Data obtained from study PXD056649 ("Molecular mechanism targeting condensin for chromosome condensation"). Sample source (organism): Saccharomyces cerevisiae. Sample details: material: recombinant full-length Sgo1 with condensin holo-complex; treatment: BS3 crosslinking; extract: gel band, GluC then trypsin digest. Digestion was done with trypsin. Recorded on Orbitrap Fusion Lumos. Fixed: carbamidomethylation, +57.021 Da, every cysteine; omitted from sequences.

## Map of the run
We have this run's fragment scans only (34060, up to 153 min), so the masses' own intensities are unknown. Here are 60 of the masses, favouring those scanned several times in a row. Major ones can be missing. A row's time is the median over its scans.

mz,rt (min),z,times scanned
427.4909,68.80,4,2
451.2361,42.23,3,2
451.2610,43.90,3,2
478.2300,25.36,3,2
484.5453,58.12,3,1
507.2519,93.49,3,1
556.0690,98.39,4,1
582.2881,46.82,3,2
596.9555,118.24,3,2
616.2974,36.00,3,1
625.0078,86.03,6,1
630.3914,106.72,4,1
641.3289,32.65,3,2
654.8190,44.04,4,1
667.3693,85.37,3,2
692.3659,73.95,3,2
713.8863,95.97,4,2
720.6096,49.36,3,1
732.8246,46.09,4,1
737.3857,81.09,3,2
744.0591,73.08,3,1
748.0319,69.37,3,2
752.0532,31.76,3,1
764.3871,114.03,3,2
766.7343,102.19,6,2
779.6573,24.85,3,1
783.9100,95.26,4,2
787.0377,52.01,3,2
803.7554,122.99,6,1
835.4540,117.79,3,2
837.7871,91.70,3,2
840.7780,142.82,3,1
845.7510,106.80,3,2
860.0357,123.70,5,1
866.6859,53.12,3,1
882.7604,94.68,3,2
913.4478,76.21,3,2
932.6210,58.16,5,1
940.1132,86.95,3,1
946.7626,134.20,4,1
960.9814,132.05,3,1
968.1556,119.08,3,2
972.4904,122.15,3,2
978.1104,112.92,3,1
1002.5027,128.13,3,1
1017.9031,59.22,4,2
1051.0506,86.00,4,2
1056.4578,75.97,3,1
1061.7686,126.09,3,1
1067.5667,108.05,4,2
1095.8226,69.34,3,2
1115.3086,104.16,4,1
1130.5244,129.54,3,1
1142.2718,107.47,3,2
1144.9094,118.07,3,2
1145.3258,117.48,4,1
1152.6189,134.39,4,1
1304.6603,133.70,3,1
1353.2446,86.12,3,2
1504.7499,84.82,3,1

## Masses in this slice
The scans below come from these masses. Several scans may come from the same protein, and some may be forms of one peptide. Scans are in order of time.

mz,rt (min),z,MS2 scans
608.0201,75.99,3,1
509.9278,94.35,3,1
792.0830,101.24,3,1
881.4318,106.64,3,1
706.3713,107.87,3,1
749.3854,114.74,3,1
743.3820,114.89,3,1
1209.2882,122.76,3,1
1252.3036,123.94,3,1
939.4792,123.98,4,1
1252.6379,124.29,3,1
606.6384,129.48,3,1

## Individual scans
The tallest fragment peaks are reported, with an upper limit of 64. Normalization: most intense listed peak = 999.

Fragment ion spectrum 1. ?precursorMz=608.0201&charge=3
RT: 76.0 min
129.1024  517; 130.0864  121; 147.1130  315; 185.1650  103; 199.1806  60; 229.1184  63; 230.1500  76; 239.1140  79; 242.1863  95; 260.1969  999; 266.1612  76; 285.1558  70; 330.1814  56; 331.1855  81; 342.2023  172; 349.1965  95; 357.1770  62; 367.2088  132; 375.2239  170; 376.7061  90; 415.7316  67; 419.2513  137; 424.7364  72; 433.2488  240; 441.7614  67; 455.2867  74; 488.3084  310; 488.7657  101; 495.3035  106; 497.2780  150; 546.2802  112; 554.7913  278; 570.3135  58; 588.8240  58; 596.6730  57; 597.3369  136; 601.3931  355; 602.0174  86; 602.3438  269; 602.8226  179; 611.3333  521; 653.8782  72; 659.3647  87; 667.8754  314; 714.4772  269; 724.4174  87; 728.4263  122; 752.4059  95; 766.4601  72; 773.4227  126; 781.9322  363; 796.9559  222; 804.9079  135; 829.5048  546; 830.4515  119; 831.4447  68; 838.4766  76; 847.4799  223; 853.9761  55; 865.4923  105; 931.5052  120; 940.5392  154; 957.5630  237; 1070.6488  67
Peak annotations: 147.1130 y1 +K; 260.1969 y2 +L; 375.2239 y3 +D; 488.3084 y4 +L; 601.3931 y5 +I; 714.4772 y6 +L; 829.5048 y7 +D; 957.5630 y8 +Q; 1070.6488 y9 +L; 728.4263 y12++ +KQE; 796.9559 y13++ +H; 847.4799 y14++ +T; 230.1500 b2 +KT; 367.2088 b3 +H; 495.3035 b4 +K; 752.4059 b6 +QE; 376.7061 b6++; 865.4923 b7 +L; 433.2488 b7++; 497.2780 b8++ +Q; 554.7913 b9++ +D; 611.3333 b10++ +L; 667.8754 b11++ +I; 724.4174 b12++ +L; 781.9322 b13++ +D; 838.4766 b14++ +L; 129.1024 y1-H2O; 130.0864 y1-NH3; 242.1863 y2-H2O; 940.5392 y8-NH3; 349.1965 b3-H2O; 424.7364 b7-NH3++; 488.7657 b8-NH3++; 546.2802 b9-NH3++; 602.8226 b10-NH3++; 659.3647 b11-NH3++; 773.4227 b13-NH3++; 602.0174 prec-H2O+++; 602.3438 prec-NH3+++; 229.1184 internal DL; 239.1140 internal TH; 266.1612 internal HK; 342.2023 internal DLI; 357.1770 internal LQD; 455.2867 internal DLIL
Top hit: KTHKQELQDLILDLK
Confidence in the match: almost certain, 99%
Source protein: Structural maintenance of chromosomes protein 4 (SMC4, Q12267)

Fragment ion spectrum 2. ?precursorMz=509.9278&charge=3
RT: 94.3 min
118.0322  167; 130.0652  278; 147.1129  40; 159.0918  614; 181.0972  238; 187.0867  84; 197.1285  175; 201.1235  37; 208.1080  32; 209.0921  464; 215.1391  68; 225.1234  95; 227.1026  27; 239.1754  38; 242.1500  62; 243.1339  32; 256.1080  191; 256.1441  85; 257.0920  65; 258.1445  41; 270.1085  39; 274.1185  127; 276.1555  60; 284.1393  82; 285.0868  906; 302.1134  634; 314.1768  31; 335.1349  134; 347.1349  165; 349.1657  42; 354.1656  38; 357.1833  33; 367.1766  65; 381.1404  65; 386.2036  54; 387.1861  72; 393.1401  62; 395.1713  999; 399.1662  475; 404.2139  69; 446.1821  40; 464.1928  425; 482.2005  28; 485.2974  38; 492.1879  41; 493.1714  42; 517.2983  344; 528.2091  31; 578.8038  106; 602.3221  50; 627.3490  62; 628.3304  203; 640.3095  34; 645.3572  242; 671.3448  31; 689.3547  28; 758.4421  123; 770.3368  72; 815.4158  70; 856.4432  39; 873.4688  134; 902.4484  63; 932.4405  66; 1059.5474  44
Peak annotations: 147.1129 y1 +K; 276.1555 y2 +E; 404.2139 y3 +Q; 517.2983 y4 +L; 645.3572 y5 +Q; 758.4421 y6 +L; 873.4688 y7 +D; 1059.5474 y8 +W; 578.8038 y9++ +P; 243.1339 b2 +EL; 770.3368 b6; 258.1445 y2-H2O; 386.2036 y3-H2O; 387.1861 y3-NH3; 627.3490 y5-H2O; 628.3304 y5-NH3; 314.1768 y5-H2O++; 856.4432 y7-NH3; 225.1234 b2-H2O; 354.1656 b3-H2O; 215.1391 a2; 399.1662 internal PWD; 528.2091 internal EPWD; 640.3095 internal PWDLQ; 159.0918 imm. W
Top hit: ELEPWDLQLQEK
Confidence in the match: almost certain, 99%
Source protein: Structural maintenance of chromosomes protein 4 (SMC4, Q12267)

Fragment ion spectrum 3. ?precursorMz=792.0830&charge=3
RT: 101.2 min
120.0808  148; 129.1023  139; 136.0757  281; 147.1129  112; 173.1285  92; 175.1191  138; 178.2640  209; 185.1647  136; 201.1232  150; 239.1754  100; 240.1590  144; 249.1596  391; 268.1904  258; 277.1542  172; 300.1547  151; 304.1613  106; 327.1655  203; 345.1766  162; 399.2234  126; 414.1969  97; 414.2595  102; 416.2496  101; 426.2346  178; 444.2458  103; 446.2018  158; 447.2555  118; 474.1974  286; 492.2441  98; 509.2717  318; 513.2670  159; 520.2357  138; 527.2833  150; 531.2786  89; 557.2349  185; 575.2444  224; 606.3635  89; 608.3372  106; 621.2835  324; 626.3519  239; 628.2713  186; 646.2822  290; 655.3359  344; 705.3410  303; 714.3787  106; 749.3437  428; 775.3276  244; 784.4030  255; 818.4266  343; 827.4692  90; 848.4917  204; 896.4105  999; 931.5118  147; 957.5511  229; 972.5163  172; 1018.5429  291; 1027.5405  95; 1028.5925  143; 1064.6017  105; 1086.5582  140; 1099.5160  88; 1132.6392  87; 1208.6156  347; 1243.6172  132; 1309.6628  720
Peak annotations: 147.1129 y1 +K; 447.2555 y4 +TQA; 705.3410 y6 +EE; 818.4266 y7 +L; 931.5118 y8 +L; 1018.5429 y9 +S; 345.1766 b3 +KES; 714.3787 b6 +QIQ; 827.4692 b7 +L; 1027.5405 b9 +AE; 1243.6172 b11 +SE; 129.1023 y1-H2O; 201.1232 y2-NH3; 327.1655 b3-H2O
Top hit: KESQIQLAESELSLLEETQAK
Confidence in the match: almost certain, 99%
Source protein: Structural maintenance of chromosomes protein 4 (SMC4, Q12267)

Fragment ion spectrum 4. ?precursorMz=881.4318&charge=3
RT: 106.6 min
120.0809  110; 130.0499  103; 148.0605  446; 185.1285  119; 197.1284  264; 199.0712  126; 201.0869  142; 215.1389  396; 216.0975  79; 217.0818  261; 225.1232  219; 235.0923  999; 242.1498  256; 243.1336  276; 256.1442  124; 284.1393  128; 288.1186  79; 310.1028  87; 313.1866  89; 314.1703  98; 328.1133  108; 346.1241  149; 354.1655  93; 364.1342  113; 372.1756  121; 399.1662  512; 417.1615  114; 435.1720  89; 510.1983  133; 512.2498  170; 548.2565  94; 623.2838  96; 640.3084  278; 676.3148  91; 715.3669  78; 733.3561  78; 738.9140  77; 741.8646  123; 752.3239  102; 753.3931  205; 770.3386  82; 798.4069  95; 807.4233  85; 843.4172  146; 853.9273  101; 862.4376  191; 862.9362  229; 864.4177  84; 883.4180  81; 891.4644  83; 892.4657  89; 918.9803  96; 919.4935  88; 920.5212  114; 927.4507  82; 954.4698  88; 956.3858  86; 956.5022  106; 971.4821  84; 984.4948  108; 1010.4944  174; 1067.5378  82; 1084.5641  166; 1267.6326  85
Peak annotations: 148.0605 y1 +E; 235.0923 y2 +S; 364.1342 y3 +E; 435.1720 y4 +A; 548.2565 y5 +L; 676.3148 y6 +Q; 243.1336 b2 +EL; 372.1756 b3 +E; 770.3386 b6 +PWD; 883.4180 b7 +L; 927.4507 b15++; 130.0499 y1-H2O; 217.0818 y2-H2O; 346.1241 y3-H2O; 417.1615 y4-H2O; 225.1232 b2-H2O; 354.1655 b3-H2O; 752.3239 b6-H2O; 215.1389 a2; 288.1186 internal AES; 313.1866 internal QLA; 314.1703 internal LAE; 399.1662 internal PWD; 512.2498 internal PWDL; 640.3084 internal PWDLQ; 753.3931 internal PWDLQL
Top hit: ELEPWDLQLQEKESQIQLAESE
Confidence in the match: almost certain, 99%
Source protein: Structural maintenance of chromosomes protein 4 (SMC4, Q12267)

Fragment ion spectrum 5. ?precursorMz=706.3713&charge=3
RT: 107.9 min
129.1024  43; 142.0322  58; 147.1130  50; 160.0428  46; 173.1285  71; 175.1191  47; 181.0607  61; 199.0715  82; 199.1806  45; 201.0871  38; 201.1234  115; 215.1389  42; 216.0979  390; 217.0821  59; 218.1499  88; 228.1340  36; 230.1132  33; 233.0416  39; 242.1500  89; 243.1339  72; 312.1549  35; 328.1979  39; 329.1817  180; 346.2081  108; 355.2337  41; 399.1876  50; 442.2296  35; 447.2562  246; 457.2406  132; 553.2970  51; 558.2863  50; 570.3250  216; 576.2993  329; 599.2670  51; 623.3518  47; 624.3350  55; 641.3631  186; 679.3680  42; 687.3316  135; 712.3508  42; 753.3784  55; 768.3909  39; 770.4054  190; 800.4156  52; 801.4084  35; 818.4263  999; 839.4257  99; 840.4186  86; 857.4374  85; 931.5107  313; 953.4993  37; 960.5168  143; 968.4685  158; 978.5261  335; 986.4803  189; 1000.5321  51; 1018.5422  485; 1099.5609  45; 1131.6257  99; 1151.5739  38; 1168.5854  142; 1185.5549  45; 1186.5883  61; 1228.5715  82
Against scan 3, this peptide measures about 257.14 Da lighter. Shared peaks include scan 3's y1, y4, y7, y8 and y9. Moved by the same mass: that scan's b6 to 457.2406 (b4 here), b7 to 570.3250 (b5 here), b9 to 770.4054 (b7 here), b11 to 986.4803 (b9 here).
Peak annotations: 147.1130 y1 +K; 218.1499 y2 +A; 346.2081 y3 +Q; 447.2562 y4 +T; 576.2993 y5 +E; 818.4263 y7 +LE; 931.5107 y8 +L; 1018.5422 y9 +S; 1131.6257 y10 +L; 216.0979 b2 +SQ; 329.1817 b3 +I; 457.2406 b4 +Q; 570.3250 b5 +L; 641.3631 b6 +A; 770.4054 b7 +E; 857.4374 b8 +S; 986.4803 b9 +E; 1099.5609 b10 +L; 1186.5883 b11 +S; 129.1024 y1-H2O; 201.1234 y2-NH3; 328.1979 y3-H2O; 558.2863 y5-H2O; 687.3316 y6-H2O; 800.4156 y7-H2O; 1000.5321 y9-H2O; 199.0715 b2-NH3; 312.1549 b3-NH3; 553.2970 b5-NH3; 623.3518 b6-H2O; 624.3350 b6-NH3; 753.3784 b7-NH3; 839.4257 b8-H2O; 968.4685 b9-H2O; 1168.5854 b11-H2O; 201.0871 internal AE; 215.1389 internal EL-CO; 217.0821 internal ES; 230.1132 internal TQ; 242.1500 internal QI; 243.1339 internal EL; 355.2337 internal IQL; 442.2296 internal QLAE
Top hit: SQIQLAESELSLLEETQAK
Confidence in the match: almost certain, 99%
Source protein: Structural maintenance of chromosomes protein 4 (SMC4, Q12267)

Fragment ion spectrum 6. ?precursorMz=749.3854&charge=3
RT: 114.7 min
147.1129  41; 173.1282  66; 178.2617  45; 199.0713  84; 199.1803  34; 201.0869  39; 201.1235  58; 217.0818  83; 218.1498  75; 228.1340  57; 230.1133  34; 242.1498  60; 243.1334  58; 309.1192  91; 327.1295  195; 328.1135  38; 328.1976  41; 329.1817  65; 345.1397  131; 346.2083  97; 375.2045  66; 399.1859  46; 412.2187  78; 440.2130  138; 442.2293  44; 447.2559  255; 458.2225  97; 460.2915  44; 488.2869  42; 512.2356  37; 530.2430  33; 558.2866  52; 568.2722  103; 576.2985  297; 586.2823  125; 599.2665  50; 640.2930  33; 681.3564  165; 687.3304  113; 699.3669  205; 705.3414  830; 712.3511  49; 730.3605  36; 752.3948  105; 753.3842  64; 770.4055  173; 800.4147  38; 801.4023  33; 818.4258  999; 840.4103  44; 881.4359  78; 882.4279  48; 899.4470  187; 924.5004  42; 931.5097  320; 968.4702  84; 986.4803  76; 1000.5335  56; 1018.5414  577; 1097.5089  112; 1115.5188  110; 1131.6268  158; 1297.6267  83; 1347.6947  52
Compared with scan 3, this peptide measures about 128.09 Da lighter. Recurring here: that scan's y1, y4, y6, y7, y8 and y9. Shifted by that mass: scan 3's b3 to 217.0818 (b2 here), b6 to 586.2823 (b5 here), b7 to 699.3669 (b6 here), b9 to 899.4470 (b8 here), b11 to 1115.5188 (b10 here).
Peak annotations: 147.1129 y1 +K; 218.1498 y2 +A; 346.2083 y3 +Q; 447.2559 y4 +T; 576.2985 y5 +E; 705.3414 y6 +E; 818.4258 y7 +L; 931.5097 y8 +L; 1018.5414 y9 +S; 1131.6268 y10 +L; 1347.6947 y12 +SE; 217.0818 b2 +ES; 345.1397 b3 +Q; 458.2225 b4 +I; 586.2823 b5 +Q; 699.3669 b6 +L; 770.4055 b7 +A; 899.4470 b8 +E; 986.4803 b9 +S; 1115.5188 b10 +E; 201.1235 y2-NH3; 328.1976 y3-H2O; 329.1817 y3-NH3; 558.2866 y5-H2O; 687.3304 y6-H2O; 800.4147 y7-H2O; 801.4023 y7-NH3; 1000.5335 y9-H2O; 730.3605 y13-NH3++; 199.0713 b2-H2O; 327.1295 b3-H2O; 328.1135 b3-NH3; 440.2130 b4-H2O; 568.2722 b5-H2O; 681.3564 b6-H2O; 752.3948 b7-H2O; 753.3842 b7-NH3; 881.4359 b8-H2O; 882.4279 b8-NH3; 968.4702 b9-H2O; 1097.5089 b10-H2O; 1297.6267 b12-H2O; 201.0869 internal AE; 230.1133 internal TQ; 242.1498 internal QI; 243.1334 internal EL; 442.2293 internal QLAE
Top hit: ESQIQLAESELSLLEETQAK
Confidence in the match: almost certain, 99%
Source protein: Structural maintenance of chromosomes protein 4 (SMC4, Q12267)

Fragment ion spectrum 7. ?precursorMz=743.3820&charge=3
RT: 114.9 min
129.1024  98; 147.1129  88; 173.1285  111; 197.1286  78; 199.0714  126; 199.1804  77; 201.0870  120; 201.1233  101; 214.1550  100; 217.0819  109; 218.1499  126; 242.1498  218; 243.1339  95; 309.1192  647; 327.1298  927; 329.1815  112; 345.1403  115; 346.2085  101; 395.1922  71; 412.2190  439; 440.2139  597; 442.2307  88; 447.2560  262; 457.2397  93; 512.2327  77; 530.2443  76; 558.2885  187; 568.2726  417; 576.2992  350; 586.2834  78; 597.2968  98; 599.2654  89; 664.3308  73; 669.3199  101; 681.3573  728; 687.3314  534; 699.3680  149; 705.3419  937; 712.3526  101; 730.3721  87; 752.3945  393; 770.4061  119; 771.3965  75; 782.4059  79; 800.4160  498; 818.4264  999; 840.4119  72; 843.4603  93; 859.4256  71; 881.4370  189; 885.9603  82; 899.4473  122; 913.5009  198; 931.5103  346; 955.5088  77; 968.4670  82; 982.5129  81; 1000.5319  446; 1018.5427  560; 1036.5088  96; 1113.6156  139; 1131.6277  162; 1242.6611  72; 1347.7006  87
Peak annotations: 147.1129 y1 +K; 218.1499 y2 +A; 346.2085 y3 +Q; 447.2560 y4 +T; 576.2992 y5 +E; 705.3419 y6 +E; 818.4264 y7 +L; 931.5103 y8 +L; 1018.5427 y9 +S; 1131.6277 y10 +L; 1242.6611 y11 +E[Dehydrated]; 885.9603 y16++; 217.0819 b2 +ES; 345.1403 b3 +Q; 586.2834 b5 +IQ; 699.3680 b6 +L; 770.4061 b7 +A; 899.4473 b8 +E; 129.1024 y1-H2O; 201.1233 y2-NH3; 329.1815 y3-NH3; 558.2885 y5-H2O; 687.3314 y6-H2O; 800.4160 y7-H2O; 913.5009 y8-H2O; 1000.5319 y9-H2O; 1113.6156 y10-H2O; 199.0714 b2-H2O; 327.1298 b3-H2O; 440.2139 b4-H2O; 568.2726 b5-H2O; 681.3573 b6-H2O; 752.3945 b7-H2O; 881.4370 b8-H2O; 968.4670 b9-H2O; 201.0870 internal AE; 214.1550 internal QI-CO; 242.1498 internal QI; 243.1339 internal LE; 442.2307 internal QLAE; 457.2397 internal SQIQ
Top hit: ESQIQLAESE[Dehydrated]LSLLEETQAK
Confidence in the match: less likely, 30%
Close rivals: ESQIQLAES[Dehydrated]ELSLLEETQAK (less likely, 20%); ESQIQLAESELS[Dehydrated]LLEETQAK (less likely, 15%); ESQIQLAESELSLLE[Dehydrated]ETQAK (less likely, 15%)
The fragments leave the site open.
Source protein: Structural maintenance of chromosomes protein 4 (SMC4, Q12267)

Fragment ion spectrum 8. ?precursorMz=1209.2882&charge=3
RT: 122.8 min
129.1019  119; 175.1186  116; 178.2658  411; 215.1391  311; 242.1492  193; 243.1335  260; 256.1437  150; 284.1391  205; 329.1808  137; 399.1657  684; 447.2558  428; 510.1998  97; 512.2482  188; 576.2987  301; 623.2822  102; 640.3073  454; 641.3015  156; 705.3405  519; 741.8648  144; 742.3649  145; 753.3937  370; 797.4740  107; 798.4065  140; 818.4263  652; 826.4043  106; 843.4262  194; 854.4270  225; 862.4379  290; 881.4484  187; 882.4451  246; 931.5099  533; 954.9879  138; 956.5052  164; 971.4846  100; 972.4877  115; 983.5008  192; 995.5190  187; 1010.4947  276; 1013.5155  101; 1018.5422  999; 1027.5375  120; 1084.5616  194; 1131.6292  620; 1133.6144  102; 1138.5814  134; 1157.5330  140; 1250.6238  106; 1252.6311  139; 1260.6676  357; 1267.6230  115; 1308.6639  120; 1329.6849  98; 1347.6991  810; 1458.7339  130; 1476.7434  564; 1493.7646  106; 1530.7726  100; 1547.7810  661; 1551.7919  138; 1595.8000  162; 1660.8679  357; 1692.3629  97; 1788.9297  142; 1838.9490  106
Against scan 3, this peptide measures about 1251.62 Da heavier. Recurring here: scan 3's y4, y6, y7, y8 and y9.
Peak annotations: 447.2558 y4; 576.2987 y5 +E; 705.3405 y6 +E; 818.4263 y7 +L; 931.5099 y8 +L; 1018.5422 y9 +S; 1131.6292 y10 +L; 1260.6676 y11 +E; 1347.6991 y12 +S; 1476.7434 y13 +E; 1547.7810 y14 +A; 1660.8679 y15 +L; 1788.9297 y16 +Q; 1692.3629 y29++; 243.1335 b2 +LE; 995.5190 b8; 1252.6311 b10 +QE; 983.5008 b16++; 129.1019 y1-H2O; 329.1808 y3-NH3; 1329.6849 y12-H2O; 1458.7339 y13-H2O; 623.2822 b5-H2O; 215.1391 a2; 242.1492 internal LQ; 256.1437 internal PW-CO; 284.1391 internal PW; 399.1657 internal PWD; 512.2482 internal PWDL; 640.3073 internal PWDLQ; 753.3937 internal PWDLQL
Top hit: LEPWDLQLQEKESQIQLAESELSLLEETQAK
Confidence in the match: almost certain, 99%
Source protein: Structural maintenance of chromosomes protein 4 (SMC4, Q12267)

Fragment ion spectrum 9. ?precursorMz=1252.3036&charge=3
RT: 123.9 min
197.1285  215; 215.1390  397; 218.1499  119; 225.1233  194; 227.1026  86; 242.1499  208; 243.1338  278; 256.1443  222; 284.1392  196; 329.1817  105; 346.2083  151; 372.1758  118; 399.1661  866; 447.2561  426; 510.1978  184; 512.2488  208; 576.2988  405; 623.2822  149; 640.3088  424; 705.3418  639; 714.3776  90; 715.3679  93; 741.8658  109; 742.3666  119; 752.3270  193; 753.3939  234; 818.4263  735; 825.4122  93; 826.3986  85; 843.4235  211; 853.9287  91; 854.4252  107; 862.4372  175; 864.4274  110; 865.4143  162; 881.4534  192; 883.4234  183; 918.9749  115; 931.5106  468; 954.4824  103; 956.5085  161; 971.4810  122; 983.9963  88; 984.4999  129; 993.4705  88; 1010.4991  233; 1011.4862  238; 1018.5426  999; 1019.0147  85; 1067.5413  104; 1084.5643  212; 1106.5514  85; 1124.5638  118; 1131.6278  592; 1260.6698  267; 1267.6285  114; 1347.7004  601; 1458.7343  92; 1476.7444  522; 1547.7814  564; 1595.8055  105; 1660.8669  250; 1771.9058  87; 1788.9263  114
Compared with scan 8, the neutral mass is about 129.05 Da heavier. Recurring here: scan 8's y9, y10, y11, y12, y13, y14, y15 and y16. Shifted by that mass: scan 8's b2 to 372.1758 (b3 here), b8 to 1124.5638 (b9 here).
Peak annotations: 218.1499 y2 +AK; 346.2083 y3 +Q; 447.2561 y4 +T; 576.2988 y5 +E; 705.3418 y6 +E; 818.4263 y7 +L; 931.5106 y8 +L; 1018.5426 y9 +S; 1131.6278 y10 +L; 1260.6698 y11 +E; 1347.7004 y12 +S; 1476.7444 y13 +E; 1547.7814 y14 +A; 1660.8669 y15 +L; 1788.9263 y16 +Q; 243.1338 b2 +EL; 372.1758 b3 +E; 883.4234 b7; 1011.4862 b8 +Q; 1124.5638 b9 +L; 983.9963 b16++; 329.1817 y3-NH3; 1458.7343 y13-H2O; 1771.9058 y16-NH3; 225.1233 b2-H2O; 752.3270 b6-H2O; 865.4143 b7-H2O; 993.4705 b8-H2O; 1106.5514 b9-H2O; 215.1390 a2; 227.1026 internal EP; 242.1499 internal LQ; 256.1443 internal PW-CO; 284.1392 internal PW; 399.1661 internal PWD; 512.2488 internal PWDL; 640.3088 internal PWDLQ; 753.3939 internal PWDLQL; 984.4999 b16++ M+1
Top hit: ELEPWDLQLQEKESQIQLAESELSLLEETQAK
Confidence in the match: almost certain, 99%
Source protein: Structural maintenance of chromosomes protein 4 (SMC4, Q12267)

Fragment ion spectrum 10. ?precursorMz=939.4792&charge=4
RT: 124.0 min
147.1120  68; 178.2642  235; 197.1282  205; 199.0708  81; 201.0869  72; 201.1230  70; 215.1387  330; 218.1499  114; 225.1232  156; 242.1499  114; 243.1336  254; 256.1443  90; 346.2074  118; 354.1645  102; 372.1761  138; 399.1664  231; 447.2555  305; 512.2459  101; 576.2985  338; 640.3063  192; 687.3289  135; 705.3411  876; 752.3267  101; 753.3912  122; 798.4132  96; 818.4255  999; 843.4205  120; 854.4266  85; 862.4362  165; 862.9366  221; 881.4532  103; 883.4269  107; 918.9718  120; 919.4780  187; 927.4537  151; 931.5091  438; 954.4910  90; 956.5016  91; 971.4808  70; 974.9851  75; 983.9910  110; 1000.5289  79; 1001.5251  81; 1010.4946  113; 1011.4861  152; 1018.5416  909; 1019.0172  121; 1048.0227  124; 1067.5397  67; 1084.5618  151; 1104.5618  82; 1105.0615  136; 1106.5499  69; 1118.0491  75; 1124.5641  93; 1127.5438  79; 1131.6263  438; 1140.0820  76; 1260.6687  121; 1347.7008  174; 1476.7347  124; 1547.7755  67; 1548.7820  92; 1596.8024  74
The same neutral mass as scan 9, in a different charge state and at about the same time. Shared peaks include scan 9's y7, y8, y9, y10, y11, y12, y13 and y14.
Peak annotations: 147.1120 y1 +K; 218.1499 y2 +A; 346.2074 y3 +Q; 447.2555 y4 +T; 576.2985 y5 +E; 705.3411 y6 +E; 818.4255 y7 +L; 931.5091 y8 +L; 1018.5416 y9 +S; 1131.6263 y10 +L; 1260.6687 y11 +E; 1347.7008 y12 +S; 1476.7347 y13 +E; 1547.7755 y14 +A; 243.1336 b2 +EL; 372.1761 b3 +E; 883.4269 b7; 1011.4861 b8 +Q; 1124.5641 b9 +L; 927.4537 b15++; 983.9910 b16++ +I; 1048.0227 b17++ +Q; 1104.5618 b18++ +L; 1140.0820 b19++ +A; 201.1230 y2-NH3; 687.3289 y6-H2O; 1000.5289 y9-H2O; 225.1232 b2-H2O; 354.1645 b3-H2O; 752.3267 b6-H2O; 1106.5499 b9-H2O; 974.9851 b16-H2O++; 215.1387 a2; 201.0869 internal AE; 242.1499 internal LQ; 399.1664 internal PWD; 640.3063 internal PWDLQ; 753.3912 internal PWDLQL; 1001.5251 y9-H2O M+1; 1105.0615 b18++ M+1; 1548.7820 y14 M+1
Top hit: ELEPWDLQLQEKESQIQLAESELSLLEETQAK
Confidence in the match: almost certain, 99%
Source protein: Structural maintenance of chromosomes protein 4 (SMC4, Q12267)

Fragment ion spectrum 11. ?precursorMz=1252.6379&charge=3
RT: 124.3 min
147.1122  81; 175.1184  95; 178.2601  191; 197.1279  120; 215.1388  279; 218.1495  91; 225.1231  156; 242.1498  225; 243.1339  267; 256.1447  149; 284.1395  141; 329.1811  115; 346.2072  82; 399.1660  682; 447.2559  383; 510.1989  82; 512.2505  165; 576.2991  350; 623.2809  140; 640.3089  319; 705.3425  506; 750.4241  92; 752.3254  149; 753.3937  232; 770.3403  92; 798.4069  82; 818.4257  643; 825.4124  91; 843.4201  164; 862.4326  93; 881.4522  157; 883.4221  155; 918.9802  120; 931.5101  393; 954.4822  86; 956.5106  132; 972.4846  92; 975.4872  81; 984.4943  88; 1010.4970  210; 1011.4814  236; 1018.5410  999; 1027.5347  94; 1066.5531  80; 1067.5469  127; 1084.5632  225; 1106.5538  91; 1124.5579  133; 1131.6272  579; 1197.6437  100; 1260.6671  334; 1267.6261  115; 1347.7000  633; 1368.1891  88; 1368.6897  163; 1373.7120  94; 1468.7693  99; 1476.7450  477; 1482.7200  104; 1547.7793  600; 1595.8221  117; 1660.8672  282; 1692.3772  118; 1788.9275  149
Peak annotations: 147.1122 y1 +K; 218.1495 y2 +A; 346.2072 y3 +Q; 447.2559 y4 +T; 576.2991 y5 +E; 705.3425 y6 +E; 818.4257 y7 +L; 931.5101 y8 +L; 1018.5410 y9 +S; 1131.6272 y10 +L; 1260.6671 y11 +E; 1347.7000 y12 +S; 1476.7450 y13 +E; 1547.7793 y14 +A; 1660.8672 y15 +L; 1788.9275 y16 +Q; 1692.3772 y29++; 243.1339 b2 +EL; 770.3403 b6; 883.4221 b7 +L; 1011.4814 b8 +Q; 1124.5579 b9 +L; 329.1811 y3-NH3; 225.1231 b2-H2O; 752.3254 b6-H2O; 1106.5538 b9-H2O; 975.4872 b16-NH3++; 215.1388 a2; 242.1498 internal LQ; 256.1447 internal PW-CO; 284.1395 internal PW; 399.1660 internal PWD; 512.2505 internal PWDL; 640.3089 internal PWDLQ; 753.3937 internal PWDLQL
Top hit: ELEPWDLQLQEKESQIQLAESELSLLEETQAK picked at isotope +1
Confidence in the match: almost certain, 99%
Source protein: Structural maintenance of chromosomes protein 4 (SMC4, Q12267)

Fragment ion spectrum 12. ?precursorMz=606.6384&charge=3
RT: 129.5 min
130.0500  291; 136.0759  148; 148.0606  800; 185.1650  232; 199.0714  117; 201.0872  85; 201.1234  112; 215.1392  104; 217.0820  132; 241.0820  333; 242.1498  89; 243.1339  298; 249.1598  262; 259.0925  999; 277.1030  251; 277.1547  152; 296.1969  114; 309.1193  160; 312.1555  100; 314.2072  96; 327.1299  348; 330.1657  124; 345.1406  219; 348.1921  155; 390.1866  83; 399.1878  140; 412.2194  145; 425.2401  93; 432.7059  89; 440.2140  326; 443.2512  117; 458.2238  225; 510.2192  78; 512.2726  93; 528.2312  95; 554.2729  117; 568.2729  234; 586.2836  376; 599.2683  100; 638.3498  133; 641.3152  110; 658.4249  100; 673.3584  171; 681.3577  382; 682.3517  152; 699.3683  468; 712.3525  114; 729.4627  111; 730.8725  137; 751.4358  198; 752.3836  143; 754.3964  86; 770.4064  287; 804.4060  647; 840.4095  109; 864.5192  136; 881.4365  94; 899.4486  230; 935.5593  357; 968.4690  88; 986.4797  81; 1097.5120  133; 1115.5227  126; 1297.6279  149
Compared with scan 6, this peptide measures about 428.24 Da lighter. The peaks in common include that scan's b3, b4, b5, b6, b7, b8, b9 and b10. Shifted by that mass: scan 6's y5 to 148.0606 (y1 here), y6 to 277.1030 (y2 here), y7 to 390.1866 (y3 here).
Peak annotations: 148.0606 y1 +E; 277.1030 y2 +E; 390.1866 y3 +L; 217.0820 b2 +ES; 345.1406 b3 +Q; 458.2238 b4 +I; 586.2836 b5 +Q; 699.3683 b6 +L; 770.4064 b7 +A; 899.4486 b8 +E; 986.4797 b9 +S; 1115.5227 b10 +E; 130.0500 y1-H2O; 259.0925 y2-H2O; 199.0714 b2-H2O; 327.1299 b3-H2O; 440.2140 b4-H2O; 568.2729 b5-H2O; 681.3577 b6-H2O; 881.4365 b8-H2O; 968.4690 b9-H2O; 1097.5120 b10-H2O; 1297.6279 b12-H2O; 201.0872 internal AE; 201.1234 internal LS; 215.1392 internal EL-CO; 242.1498 internal QI; 243.1339 internal EL; 296.1969 internal LSL-H2O; 312.1555 internal SEL-H2O; 314.2072 internal LSL; 330.1657 internal SEL; 443.2512 internal ELSL
Top hit: ESQIQLAESELSLLEE
Confidence in the match: almost certain, 99%
Source protein: Structural maintenance of chromosomes protein 4 (SMC4, Q12267)

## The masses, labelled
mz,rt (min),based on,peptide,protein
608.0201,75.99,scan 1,KTHKQELQDLILDLK,SMC4
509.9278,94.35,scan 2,ELEPWDLQLQEK,SMC4
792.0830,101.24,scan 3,KESQIQLAESELSLLEETQAK,SMC4
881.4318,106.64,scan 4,ELEPWDLQLQEKESQIQLAESE,SMC4
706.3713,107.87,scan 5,SQIQLAESELSLLEETQAK,SMC4
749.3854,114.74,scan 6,ESQIQLAESELSLLEETQAK,SMC4
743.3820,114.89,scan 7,ESQIQLAESE[Dehydrated]LSLLEETQAK (site uncertain),SMC4
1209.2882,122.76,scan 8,LEPWDLQLQEKESQIQLAESELSLLEETQAK,SMC4
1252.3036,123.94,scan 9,ELEPWDLQLQEKESQIQLAESELSLLEETQAK,SMC4
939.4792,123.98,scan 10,ELEPWDLQLQEKESQIQLAESELSLLEETQAK,SMC4
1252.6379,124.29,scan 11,ELEPWDLQLQEKESQIQLAESELSLLEETQAK picked at isotope +1,SMC4
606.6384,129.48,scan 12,ESQIQLAESELSLLEE,SMC4

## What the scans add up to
- Scans 1, 2, 3, 4, 5, 6, 7, 8, 9, 10, 11 and 12: 9 peptides of Structural maintenance of chromosomes protein 4 (SMC4, Q12267). These scans cover residues 557-588 and 604-618 of its 1418 residues.